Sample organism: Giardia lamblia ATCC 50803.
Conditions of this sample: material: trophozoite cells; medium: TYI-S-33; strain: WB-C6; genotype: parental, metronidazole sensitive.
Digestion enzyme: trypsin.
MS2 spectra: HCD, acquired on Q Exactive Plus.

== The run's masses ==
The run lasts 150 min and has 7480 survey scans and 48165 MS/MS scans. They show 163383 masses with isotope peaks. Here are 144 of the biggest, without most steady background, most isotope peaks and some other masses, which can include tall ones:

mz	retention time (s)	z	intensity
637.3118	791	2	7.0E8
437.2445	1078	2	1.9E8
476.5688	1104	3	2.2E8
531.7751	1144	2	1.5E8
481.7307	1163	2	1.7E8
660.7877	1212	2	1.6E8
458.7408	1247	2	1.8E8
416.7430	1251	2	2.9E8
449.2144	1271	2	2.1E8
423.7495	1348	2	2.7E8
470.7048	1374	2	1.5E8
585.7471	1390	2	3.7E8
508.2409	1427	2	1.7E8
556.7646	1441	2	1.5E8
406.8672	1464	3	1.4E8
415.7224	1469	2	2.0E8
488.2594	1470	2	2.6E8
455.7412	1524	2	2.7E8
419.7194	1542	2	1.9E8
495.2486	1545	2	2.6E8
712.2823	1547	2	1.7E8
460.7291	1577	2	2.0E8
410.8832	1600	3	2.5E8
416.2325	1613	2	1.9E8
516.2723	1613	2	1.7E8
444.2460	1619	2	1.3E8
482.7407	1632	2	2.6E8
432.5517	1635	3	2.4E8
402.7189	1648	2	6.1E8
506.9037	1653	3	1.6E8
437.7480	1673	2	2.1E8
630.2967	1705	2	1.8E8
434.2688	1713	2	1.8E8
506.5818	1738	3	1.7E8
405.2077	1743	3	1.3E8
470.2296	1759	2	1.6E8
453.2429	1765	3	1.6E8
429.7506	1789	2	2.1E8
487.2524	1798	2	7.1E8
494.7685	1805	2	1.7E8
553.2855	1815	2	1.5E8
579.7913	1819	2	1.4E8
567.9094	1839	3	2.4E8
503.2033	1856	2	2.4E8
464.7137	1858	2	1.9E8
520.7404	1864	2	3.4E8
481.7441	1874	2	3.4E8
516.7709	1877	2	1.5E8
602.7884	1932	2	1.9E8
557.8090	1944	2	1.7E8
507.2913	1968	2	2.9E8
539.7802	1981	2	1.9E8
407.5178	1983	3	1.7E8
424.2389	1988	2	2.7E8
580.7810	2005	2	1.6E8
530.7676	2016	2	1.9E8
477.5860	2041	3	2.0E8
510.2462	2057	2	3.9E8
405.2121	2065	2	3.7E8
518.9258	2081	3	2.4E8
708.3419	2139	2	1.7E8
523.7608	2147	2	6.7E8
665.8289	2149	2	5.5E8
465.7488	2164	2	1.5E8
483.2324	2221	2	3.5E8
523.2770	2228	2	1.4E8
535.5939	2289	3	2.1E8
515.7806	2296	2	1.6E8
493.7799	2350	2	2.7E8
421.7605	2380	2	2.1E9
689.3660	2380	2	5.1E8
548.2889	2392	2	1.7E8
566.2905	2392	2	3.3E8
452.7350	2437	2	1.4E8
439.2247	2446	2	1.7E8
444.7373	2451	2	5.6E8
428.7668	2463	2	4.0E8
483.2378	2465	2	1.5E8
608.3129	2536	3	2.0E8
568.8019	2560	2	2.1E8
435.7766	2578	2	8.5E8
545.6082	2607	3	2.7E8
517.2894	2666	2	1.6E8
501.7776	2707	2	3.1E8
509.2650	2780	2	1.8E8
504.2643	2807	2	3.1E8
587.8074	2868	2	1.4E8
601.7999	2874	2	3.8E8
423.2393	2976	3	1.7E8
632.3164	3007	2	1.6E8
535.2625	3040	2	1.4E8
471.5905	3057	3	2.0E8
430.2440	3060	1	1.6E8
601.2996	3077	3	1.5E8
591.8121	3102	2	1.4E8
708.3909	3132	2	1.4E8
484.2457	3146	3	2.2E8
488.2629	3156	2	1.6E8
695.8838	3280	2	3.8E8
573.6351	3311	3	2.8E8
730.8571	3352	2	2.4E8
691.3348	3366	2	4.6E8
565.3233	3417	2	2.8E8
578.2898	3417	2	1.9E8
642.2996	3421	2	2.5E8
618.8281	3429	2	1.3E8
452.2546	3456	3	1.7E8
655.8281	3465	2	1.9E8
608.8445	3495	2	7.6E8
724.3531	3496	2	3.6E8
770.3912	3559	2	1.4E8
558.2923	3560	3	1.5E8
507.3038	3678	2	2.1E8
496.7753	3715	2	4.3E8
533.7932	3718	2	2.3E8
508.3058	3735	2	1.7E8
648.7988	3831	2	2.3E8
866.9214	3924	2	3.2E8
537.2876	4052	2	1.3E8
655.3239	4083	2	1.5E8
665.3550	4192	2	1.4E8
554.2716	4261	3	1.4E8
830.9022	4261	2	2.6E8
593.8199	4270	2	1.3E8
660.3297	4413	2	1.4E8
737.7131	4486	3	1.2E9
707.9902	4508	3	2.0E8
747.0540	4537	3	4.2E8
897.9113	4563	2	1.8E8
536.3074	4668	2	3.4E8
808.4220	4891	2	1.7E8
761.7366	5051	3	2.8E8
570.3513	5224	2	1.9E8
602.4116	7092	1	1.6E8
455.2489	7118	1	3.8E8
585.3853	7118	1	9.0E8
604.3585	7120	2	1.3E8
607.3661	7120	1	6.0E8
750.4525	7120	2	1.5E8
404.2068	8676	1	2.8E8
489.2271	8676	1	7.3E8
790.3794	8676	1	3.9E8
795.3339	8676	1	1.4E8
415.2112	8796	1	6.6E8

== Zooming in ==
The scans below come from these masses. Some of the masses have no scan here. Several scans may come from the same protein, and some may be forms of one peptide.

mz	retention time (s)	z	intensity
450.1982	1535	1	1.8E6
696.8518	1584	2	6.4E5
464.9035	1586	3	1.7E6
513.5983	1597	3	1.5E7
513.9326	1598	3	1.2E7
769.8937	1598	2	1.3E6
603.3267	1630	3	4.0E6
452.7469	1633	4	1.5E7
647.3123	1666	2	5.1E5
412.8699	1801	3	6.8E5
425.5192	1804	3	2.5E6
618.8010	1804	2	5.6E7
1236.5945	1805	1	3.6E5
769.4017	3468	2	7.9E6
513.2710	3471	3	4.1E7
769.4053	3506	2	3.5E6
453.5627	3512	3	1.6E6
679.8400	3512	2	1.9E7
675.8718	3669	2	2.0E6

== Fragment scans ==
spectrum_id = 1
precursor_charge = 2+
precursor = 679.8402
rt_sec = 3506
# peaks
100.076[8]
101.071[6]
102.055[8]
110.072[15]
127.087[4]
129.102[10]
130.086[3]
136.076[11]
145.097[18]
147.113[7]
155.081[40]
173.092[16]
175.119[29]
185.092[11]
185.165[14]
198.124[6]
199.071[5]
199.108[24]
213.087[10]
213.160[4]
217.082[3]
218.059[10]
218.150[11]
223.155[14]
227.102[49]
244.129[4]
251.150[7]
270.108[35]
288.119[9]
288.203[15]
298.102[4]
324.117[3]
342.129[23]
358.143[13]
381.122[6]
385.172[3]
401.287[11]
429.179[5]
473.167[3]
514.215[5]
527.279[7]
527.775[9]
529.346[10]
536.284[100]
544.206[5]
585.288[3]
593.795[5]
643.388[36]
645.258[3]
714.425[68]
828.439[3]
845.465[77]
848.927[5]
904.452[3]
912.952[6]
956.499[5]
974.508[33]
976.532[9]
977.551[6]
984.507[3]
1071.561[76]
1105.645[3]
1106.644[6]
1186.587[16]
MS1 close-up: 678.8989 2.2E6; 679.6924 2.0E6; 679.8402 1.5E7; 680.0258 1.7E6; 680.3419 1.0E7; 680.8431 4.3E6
Peak identities:
101.07  immonium Q
102.06  immonium E
145.10  a2
155.08  b2-H2O
173.09  b2
175.12  y1
185.09  int(DP-CO)
199.07  int(TD-H2O)
199.11  int(PE-CO)
213.09  int(DP)
217.08  int(TD)
227.10  int(PE)
270.11  b3-H2O
288.12  b3
288.20  y2
324.12  int(DPE-H2O)
342.13  int(DPE)
358.14  int(PEM)
385.17  b4
401.29  y3
429.18  int(PEMA)
473.17  int(DPEM)
514.22  b5
527.28  y9-H2O 2+
527.78  y9-NH3 2+
529.35  y4
536.28  y9 2+
585.29  y10-NH3 2+
593.80  y10 2+
643.39  y5
645.26  b6
714.43  y6
828.44  y7-NH3
845.47  y7
956.50  y8-H2O
974.51  y8
1071.56  y9
1186.59  y10
Top hit: ATDPEMANQLLR (99%)
Source protein: Axoneme-associated protein GASP-180 (GL50803_0016745, A8BBT5)

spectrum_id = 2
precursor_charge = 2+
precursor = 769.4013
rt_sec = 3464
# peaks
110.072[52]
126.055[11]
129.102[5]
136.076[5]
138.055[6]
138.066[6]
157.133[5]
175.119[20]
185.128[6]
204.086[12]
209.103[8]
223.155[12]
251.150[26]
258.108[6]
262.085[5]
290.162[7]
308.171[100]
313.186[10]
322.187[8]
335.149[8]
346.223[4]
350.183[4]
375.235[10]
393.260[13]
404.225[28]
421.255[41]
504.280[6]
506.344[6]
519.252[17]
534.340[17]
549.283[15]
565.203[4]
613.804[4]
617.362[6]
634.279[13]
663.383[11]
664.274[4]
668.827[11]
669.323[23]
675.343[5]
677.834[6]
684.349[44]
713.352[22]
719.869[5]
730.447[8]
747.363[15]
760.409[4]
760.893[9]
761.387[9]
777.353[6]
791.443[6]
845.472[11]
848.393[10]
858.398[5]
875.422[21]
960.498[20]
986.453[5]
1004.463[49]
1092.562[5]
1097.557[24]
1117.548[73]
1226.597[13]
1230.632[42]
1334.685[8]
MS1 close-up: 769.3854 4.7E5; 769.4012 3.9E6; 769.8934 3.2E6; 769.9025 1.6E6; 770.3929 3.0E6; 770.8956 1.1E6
Peak identities:
110.07  immonium H
175.12  y1
209.10  int(AH)
223.16  int(HL-CO)
251.15  int(HL)
258.11  int(EQ)
290.16  b3-H2O
308.17  b3
322.19  int(AHL)
393.26  a4
404.23  y4
421.26  b4
506.34  a5
519.25  y5
534.34  b5
634.28  y6
663.38  b6
675.34  y12-H2O 2+
684.35  y12 2+
719.87  y13 2+
747.36  y7
760.89  precursor-NH3 2+
791.44  b7
858.40  y8-NH3
875.42  y8
986.45  y9-H2O
1004.46  y9
1117.55  y10
1230.63  y11
Top hit: VAHLLEQLDDASAR (99%)
Source protein: Axoneme-associated protein GASP-180 (GL50803_0016745, A8BBT5)
Likely also present: IAQEHDDLLESIR/2 at m/z 769.89, with b2 185.13, b3 313.19, y3 375.24, y4 504.28, y5 617.36, y6 730.45, y7 845.47, y8 960.50, y9 1097.56, y10 1226.60

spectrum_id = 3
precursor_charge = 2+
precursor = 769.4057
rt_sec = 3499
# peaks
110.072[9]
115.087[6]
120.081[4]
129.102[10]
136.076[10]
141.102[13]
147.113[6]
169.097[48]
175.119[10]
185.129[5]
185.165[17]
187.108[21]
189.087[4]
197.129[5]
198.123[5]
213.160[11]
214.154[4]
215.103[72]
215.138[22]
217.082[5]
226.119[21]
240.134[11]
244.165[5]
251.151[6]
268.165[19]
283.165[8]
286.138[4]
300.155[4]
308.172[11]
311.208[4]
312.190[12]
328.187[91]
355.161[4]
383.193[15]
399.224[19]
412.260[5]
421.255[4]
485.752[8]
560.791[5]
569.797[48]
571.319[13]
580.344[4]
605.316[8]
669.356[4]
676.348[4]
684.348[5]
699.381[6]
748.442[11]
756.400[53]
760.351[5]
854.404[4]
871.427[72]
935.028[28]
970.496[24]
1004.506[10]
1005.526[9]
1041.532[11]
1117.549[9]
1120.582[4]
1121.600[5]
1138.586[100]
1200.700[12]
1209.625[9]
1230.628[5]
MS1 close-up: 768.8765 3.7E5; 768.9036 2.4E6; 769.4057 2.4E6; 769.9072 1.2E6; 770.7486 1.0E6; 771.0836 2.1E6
Same precursor as scan 2. The peaks in common include scan 2's b3, b4, y1, y10, y11 and y12 2+.
Peak identities:
110.07  immonium H
175.12  y1
308.17  b3
421.26  b4
684.35  y12 2+
1117.55  y10
1230.63  y11
Top hit: VAHLLEQLDDASAR (90%)
Source protein: Axoneme-associated protein GASP-180 (GL50803_0016745, A8BBT5)

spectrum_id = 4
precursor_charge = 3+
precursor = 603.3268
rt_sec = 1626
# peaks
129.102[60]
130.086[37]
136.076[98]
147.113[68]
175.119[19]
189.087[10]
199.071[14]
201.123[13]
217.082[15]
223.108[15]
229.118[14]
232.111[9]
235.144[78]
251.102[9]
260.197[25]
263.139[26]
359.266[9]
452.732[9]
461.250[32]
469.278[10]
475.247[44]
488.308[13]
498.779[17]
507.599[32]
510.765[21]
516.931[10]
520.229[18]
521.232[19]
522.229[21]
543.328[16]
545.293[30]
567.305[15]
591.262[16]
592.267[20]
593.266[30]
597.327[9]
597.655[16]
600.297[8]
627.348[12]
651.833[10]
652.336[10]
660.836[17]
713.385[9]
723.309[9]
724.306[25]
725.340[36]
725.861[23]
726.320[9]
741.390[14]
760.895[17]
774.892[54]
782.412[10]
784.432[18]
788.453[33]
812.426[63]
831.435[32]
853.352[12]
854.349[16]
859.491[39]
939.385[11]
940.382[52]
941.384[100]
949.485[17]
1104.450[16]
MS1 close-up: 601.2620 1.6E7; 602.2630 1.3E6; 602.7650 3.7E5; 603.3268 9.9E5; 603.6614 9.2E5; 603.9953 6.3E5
Peak identities:
129.10  y1-H2O
130.09  y1-NH3
147.11  y1
260.20  y2
359.27  y3
475.25  b8 2+
488.31  y4
498.78  y9 2+
510.77  b9 2+
597.33  precursor-H2O 3+
597.66  precursor-NH3 3+
627.35  b5
651.83  b12-H2O 2+
652.34  b12-H2O 2+ isotope
660.84  b12 2+
741.39  b6
760.90  y14-H2O 2+
774.89  b14 2+
784.43  a7
788.45  y7
812.43  b7
831.44  b15 2+
859.49  y8
949.49  b8
Top hit: IRDLENAHAGKDEVIK (99%)
Source protein: Axoneme-associated protein GASP-180 (GL50803_0016745, A8BBT5)

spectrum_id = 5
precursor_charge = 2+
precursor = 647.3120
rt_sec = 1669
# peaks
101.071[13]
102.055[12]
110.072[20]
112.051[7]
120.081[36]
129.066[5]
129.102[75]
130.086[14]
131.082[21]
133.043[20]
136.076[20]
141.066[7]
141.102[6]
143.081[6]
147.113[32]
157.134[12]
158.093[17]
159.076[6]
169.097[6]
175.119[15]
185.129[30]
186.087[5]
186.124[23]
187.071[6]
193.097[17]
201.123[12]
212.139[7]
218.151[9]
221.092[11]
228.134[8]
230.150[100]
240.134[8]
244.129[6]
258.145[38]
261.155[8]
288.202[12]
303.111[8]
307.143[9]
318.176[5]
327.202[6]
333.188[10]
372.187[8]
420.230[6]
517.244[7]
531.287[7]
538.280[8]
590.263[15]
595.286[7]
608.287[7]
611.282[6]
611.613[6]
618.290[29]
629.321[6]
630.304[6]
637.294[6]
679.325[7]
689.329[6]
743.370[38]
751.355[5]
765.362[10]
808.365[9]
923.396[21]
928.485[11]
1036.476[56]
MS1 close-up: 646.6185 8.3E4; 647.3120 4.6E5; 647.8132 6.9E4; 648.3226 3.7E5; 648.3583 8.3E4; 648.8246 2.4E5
Peak identities:
102.06  immonium E
129.10  y1-H2O
130.09  y1-NH3
131.08  a1
147.11  y1
159.08  b1
201.12  y2-NH3
218.15  y2
230.15  a2
240.13  b2-H2O
258.15  b2
608.29  y6
679.33  y7
808.37  y8
923.40  y9
1036.48  y10
Top hit: (+57.02)-TVIDEASSTDAK (75%) or something unlisted (25%)
Source protein: Axoneme-associated protein GASP-180 (GL50803_0016745, A8BBT5), if the peptide is right

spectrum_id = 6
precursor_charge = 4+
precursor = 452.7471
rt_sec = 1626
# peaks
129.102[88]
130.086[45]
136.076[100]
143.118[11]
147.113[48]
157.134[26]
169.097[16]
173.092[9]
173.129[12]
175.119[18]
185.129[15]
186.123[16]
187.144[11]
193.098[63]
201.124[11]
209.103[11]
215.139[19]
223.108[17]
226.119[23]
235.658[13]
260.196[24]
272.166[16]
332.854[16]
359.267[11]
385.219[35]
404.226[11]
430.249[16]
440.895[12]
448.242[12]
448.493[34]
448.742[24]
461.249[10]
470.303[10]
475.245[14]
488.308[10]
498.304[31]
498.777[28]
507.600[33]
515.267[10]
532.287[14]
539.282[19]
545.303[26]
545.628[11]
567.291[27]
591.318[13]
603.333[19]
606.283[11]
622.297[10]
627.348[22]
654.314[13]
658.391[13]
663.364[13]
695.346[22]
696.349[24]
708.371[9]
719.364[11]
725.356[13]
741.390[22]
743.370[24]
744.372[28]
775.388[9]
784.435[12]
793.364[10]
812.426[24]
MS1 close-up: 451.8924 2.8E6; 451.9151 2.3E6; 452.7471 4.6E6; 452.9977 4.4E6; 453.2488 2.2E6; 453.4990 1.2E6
The same neutral mass as scan 4, in a different charge state and at about the same time. Recurring here: that scan's b6, b7, b8 2+, y1, y2, y3, y4 and y9 2+.
Peak identities:
129.10  y1-H2O
130.09  y1-NH3
147.11  y1
260.20  y2
332.85  y9 3+
359.27  y3
385.22  b3
430.25  y8 2+
440.90  b12 3+
448.24  precursor-H2O 4+
448.49  precursor-NH3 4+
448.74  precursor-NH3 4+ isotope
470.30  y4-H2O
475.25  b8 2+
488.31  y4
498.30  b4
498.78  y9 2+
591.32  y11 2+
603.33  y5
627.35  b5
725.36  b13 2+
741.39  b6
784.44  a7
812.43  b7
Top hit: IRDLENAHAGKDEVIK (99%)
Source protein: Axoneme-associated protein GASP-180 (GL50803_0016745, A8BBT5)
Likely also present: RISSTIYQQTR/3 at m/z 451.58, with y1 175.12, y3 404.23, y4 532.29, b5 545.30, b6 658.39, y5 695.35

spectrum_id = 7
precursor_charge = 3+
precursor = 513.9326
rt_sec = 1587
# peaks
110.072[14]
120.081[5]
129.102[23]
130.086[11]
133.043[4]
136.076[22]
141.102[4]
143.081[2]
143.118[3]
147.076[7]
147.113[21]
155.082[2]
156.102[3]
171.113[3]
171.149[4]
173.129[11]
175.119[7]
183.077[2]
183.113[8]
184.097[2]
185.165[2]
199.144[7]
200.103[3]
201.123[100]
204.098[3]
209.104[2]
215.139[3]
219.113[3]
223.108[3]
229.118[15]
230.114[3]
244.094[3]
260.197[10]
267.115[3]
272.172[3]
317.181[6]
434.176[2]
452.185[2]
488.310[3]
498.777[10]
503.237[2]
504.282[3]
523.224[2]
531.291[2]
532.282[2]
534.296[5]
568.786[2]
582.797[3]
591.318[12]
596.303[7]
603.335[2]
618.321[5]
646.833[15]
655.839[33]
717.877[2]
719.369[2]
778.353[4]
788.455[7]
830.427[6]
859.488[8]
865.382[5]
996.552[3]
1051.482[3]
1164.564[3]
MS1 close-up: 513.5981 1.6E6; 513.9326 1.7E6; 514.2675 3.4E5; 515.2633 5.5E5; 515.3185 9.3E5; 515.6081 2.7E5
Peak identities:
110.07  immonium H
129.10  y1-H2O
130.09  y1-NH3
147.11  y1
201.12  a2
209.10  int(AH)
229.12  b2
244.09  int(EN)
260.20  y2
488.31  y4
498.78  y9 2+
534.30  y10 2+
591.32  y11 2+
603.34  y5
646.83  y12-H2O 2+
655.84  y12 2+
788.46  y7
859.49  y8
996.55  y9
1051.48  b10
Top hit: DLENAHAGKDEVIK picked at isotope +1 (99%)
Source protein: Axoneme-associated protein GASP-180 (GL50803_0016745, A8BBT5)

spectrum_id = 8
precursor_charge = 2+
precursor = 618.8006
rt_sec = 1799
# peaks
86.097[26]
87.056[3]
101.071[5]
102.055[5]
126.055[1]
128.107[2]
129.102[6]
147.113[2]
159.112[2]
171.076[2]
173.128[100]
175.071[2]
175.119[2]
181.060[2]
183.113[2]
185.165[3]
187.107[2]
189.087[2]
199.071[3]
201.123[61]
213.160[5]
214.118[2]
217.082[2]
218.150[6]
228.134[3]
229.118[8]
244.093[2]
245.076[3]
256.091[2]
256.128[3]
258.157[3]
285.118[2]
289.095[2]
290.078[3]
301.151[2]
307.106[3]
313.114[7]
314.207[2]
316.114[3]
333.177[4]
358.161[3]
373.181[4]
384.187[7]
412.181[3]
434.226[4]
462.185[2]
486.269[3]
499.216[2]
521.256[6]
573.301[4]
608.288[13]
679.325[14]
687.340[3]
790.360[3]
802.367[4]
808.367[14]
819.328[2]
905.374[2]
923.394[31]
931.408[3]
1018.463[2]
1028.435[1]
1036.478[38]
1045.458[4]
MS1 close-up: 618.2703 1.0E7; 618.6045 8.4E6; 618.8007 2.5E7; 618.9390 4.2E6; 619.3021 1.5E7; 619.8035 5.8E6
Peak identities:
86.10  immonium L/I
102.06  immonium E
129.10  y1-H2O
147.11  y1
171.08  int(ST-H2O)
173.13  a2
175.07  int(SS)
183.11  b2-H2O
185.17  int(VI-CO)
189.09  int(ST)
199.07  int(TD-H2O)
201.12  b2
213.16  int(VI)
217.08  int(TD)
218.15  y2
229.12  int(ID)
245.08  int(DE)
314.21  b3
316.11  int(DEA)
333.18  y3
358.16  int(IDE)
434.23  y4
521.26  y5
608.29  y6
679.33  y7
790.36  y8-H2O
808.37  y8
923.39  y9
1018.46  y10-H2O
1036.48  y10
Top hit: TVIDEASSTDAK (99%)
Source protein: Axoneme-associated protein GASP-180 (GL50803_0016745, A8BBT5)

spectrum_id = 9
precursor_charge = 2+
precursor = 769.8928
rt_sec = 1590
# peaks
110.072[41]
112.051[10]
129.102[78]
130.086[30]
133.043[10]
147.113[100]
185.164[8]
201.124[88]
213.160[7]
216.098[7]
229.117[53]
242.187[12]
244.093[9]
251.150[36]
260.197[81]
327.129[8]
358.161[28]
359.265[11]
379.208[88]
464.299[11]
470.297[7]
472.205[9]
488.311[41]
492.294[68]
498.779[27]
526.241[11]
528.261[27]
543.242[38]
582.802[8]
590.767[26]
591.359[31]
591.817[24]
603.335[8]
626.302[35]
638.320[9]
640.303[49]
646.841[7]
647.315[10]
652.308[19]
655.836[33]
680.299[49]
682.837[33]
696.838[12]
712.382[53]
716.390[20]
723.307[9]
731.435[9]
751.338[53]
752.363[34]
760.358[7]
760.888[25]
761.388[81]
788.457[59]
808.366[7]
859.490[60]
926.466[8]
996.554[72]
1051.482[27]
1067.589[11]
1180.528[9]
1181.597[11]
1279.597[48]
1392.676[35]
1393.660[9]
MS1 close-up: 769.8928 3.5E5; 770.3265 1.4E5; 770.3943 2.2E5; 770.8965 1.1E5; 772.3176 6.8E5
Relative to scan 4, the neutral mass is about 269.19 Da lighter. Recurring here: that scan's y1, y2, y3, y4, y7, y8 and y9 2+. Moved by the same mass, divided by the ion's charge: that scan's b5 to 358.16 (b3 here), b6 to 472.21 (b4 here), b7 to 543.24 (b5 here), b8 to 680.30 (b6 here), b12 2+ to 526.24 (b10 2+ here).
Peak identities:
110.07  immonium H
129.10  y1-H2O
130.09  y1-NH3
147.11  y1
185.16  int(VI-CO)
201.12  a2
213.16  int(VI)
216.10  int(EN-CO)
229.12  b2
242.19  y2-H2O
244.09  int(EN)
260.20  y2
358.16  b3
359.27  y3
470.30  y4-H2O
472.21  b4
488.31  y4
498.78  y9 2+
526.24  b10 2+
543.24  b5
582.80  y11-NH3 2+
590.77  b11 2+
603.34  y5
640.30  b12 2+
646.84  y12-H2O 2+
647.32  y12-NH3 2+
652.31  a6
655.84  y12 2+
680.30  b6
696.84  b13 2+
712.38  y13 2+
731.44  y6
751.34  b7
760.89  precursor-H2O 2+
761.39  precursor-NH3 2+
788.46  y7
808.37  b8
859.49  y8
996.55  y9
1051.48  b10
1067.59  y10
1180.53  b11
1279.60  b12
1392.68  b13
Top hit: DLENAHAGKDEVIK (99%)
Source protein: Axoneme-associated protein GASP-180 (GL50803_0016745, A8BBT5)

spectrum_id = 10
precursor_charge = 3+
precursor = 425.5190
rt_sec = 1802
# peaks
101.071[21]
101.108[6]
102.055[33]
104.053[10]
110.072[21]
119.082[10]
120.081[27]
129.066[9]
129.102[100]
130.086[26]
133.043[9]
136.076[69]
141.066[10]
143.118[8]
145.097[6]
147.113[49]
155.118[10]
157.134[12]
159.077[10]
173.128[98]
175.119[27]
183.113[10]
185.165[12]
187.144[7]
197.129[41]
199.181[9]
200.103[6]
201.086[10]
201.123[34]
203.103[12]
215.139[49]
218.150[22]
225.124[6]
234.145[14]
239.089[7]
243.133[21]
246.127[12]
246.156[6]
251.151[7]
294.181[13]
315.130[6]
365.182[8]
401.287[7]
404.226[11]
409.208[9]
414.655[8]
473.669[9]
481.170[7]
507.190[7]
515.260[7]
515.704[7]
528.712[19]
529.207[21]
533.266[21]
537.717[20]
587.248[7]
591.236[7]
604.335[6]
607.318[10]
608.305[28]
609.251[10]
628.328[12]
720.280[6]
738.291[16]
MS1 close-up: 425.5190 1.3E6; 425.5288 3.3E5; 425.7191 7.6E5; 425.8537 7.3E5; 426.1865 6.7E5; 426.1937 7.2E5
Peak identities:
101.11  immonium K
102.06  immonium E
129.10  y1-H2O
130.09  y1-NH3
147.11  y1
173.13  a2
183.11  b2-H2O
201.12  b2
218.15  y2
414.66  y8-H2O 2+
481.17  y9 2+
528.71  y10-H2O 2+
529.21  y10-NH3 2+
537.72  y10 2+
587.25  y11 2+
Top hit: TVIDEASSTDAK, carrying a calcium ion in place of two protons (+37.947 Da) at an undetermined site (40%) or something unlisted (60%)
Source protein: Axoneme-associated protein GASP-180 (GL50803_0016745, A8BBT5), if the peptide is right

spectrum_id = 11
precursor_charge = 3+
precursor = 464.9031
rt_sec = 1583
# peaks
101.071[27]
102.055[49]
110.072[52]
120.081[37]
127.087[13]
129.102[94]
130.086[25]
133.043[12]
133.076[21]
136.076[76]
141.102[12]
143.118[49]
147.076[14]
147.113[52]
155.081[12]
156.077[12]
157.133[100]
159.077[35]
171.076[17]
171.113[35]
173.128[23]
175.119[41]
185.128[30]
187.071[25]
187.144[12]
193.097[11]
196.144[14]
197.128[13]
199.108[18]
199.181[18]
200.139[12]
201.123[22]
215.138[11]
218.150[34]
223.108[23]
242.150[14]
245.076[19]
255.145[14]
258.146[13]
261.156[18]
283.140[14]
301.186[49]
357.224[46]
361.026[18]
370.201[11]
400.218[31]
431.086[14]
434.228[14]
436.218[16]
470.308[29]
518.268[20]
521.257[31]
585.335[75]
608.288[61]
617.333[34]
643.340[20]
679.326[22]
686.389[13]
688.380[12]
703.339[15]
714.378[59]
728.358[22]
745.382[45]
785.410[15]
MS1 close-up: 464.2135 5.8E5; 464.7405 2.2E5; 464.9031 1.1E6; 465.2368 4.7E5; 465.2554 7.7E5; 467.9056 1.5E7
Relative to scan 8, this peptide measures about 156.10 Da heavier. The peaks in common include scan 8's y1, y2, y4, y5, y6 and y7. Moved by the same mass: that scan's b2 to 357.22 (b3 here), b3 to 470.31 (b4 here).
Peak identities:
102.06  immonium E
129.10  y1-H2O
130.09  y1-NH3
147.11  y1
200.14  y2-H2O
201.12  y2-NH3
218.15  y2
357.22  b3
434.23  y4
470.31  b4
521.26  y5
585.34  b5
608.29  y6
679.33  y7
714.38  b6
785.41  b7
Top hit: RTVIDEASSTDAK (99%)
Source protein: Axoneme-associated protein GASP-180 (GL50803_0016745, A8BBT5)

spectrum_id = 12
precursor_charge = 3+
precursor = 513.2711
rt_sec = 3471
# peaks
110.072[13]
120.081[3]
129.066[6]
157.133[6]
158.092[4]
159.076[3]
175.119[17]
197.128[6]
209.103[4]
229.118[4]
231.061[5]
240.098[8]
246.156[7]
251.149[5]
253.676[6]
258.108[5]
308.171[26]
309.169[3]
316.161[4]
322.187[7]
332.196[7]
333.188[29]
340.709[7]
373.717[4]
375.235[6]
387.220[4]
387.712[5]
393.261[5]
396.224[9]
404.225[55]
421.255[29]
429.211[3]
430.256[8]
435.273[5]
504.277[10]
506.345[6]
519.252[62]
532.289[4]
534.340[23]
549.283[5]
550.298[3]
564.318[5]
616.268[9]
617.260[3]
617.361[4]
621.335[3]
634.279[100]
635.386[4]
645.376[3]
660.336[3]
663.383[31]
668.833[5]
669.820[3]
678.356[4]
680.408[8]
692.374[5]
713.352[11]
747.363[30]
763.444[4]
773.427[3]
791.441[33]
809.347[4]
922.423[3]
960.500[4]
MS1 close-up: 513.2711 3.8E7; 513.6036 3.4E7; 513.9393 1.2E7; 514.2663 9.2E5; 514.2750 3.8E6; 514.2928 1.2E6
The same neutral mass as scan 2, at another charge and at about the same time. Recurring here: scan 2's b5, b6, b7, y1, y4, y5, y6 and y7.
Peak identities:
110.07  immonium H
158.09  y1-NH3
159.08  int(AS)
175.12  y1
209.10  int(AH)
229.12  int(LD)
231.06  int(DD)
240.10  int(EQ-H2O)
246.16  y2
251.15  int(HL)
258.11  int(EQ)
308.17  b3
316.16  y3-NH3
322.19  int(AHL)
332.20  b6 2+
333.19  y3
387.22  b7-H2O 2+
387.71  b7-NH3 2+
393.26  a4
396.22  b7 2+
404.23  y4
421.26  b4
429.21  y8-H2O 2+
435.27  int(AHLL)
506.35  a5
519.25  y5
534.34  b5
616.27  y6-H2O
634.28  y6
635.39  a6
645.38  b6-H2O
663.38  b6
747.36  y7
763.44  a7
773.43  b7-H2O
791.44  b7
Top hit: VAHLLEQLDDASAR (99%)
Source protein: Axoneme-associated protein GASP-180 (GL50803_0016745, A8BBT5)
Likely also present: IAQEHDDLLESIR/3 at m/z 513.60, with y3 375.24, y4 504.28, y5 617.36, b7 809.35, b8 922.42, y8 960.50

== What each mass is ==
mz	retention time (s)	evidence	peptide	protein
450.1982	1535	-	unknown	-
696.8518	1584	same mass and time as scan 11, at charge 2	RTVIDEASSTDAK	Axoneme-associated protein GASP-180 (A8BBT5)
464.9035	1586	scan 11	RTVIDEASSTDAK	Axoneme-associated protein GASP-180 (A8BBT5)
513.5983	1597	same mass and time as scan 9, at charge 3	DLENAHAGKDEVIK	Axoneme-associated protein GASP-180 (A8BBT5)
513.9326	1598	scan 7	DLENAHAGKDEVIK picked at isotope +1	Axoneme-associated protein GASP-180 (A8BBT5)
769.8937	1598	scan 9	DLENAHAGKDEVIK	Axoneme-associated protein GASP-180 (A8BBT5)
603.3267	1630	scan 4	IRDLENAHAGKDEVIK	Axoneme-associated protein GASP-180 (A8BBT5)
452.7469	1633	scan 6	IRDLENAHAGKDEVIK	Axoneme-associated protein GASP-180 (A8BBT5)
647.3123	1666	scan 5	(+57.02)-TVIDEASSTDAK (uncertain)	Axoneme-associated protein GASP-180 (A8BBT5), if the peptide is right
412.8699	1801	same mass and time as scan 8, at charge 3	TVIDEASSTDAK	Axoneme-associated protein GASP-180 (A8BBT5)
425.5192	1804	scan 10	TVIDEASSTDAK with a calcium ion in place of two protons (+37.947 Da); the site is not settled (only a guess)	Axoneme-associated protein GASP-180 (A8BBT5), if the peptide is right
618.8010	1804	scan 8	TVIDEASSTDAK	Axoneme-associated protein GASP-180 (A8BBT5)
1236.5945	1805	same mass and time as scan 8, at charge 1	TVIDEASSTDAK	Axoneme-associated protein GASP-180 (A8BBT5)
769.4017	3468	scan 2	VAHLLEQLDDASAR	Axoneme-associated protein GASP-180 (A8BBT5)
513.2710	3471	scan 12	VAHLLEQLDDASAR	Axoneme-associated protein GASP-180 (A8BBT5)
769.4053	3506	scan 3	VAHLLEQLDDASAR	Axoneme-associated protein GASP-180 (A8BBT5)
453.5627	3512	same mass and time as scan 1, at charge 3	ATDPEMANQLLR	Axoneme-associated protein GASP-180 (A8BBT5)
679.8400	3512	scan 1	ATDPEMANQLLR	Axoneme-associated protein GASP-180 (A8BBT5)
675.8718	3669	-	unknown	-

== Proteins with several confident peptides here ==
- Scans 1, 2, 3, 4, 6, 7, 8, 9, 11 and 12: 6 peptides of Axoneme-associated protein GASP-180 (GL50803_0016745, A8BBT5). These scans cover residues 621-663 and 673-684 of its 1039 residues. Scans 5 and 10 may belong here too.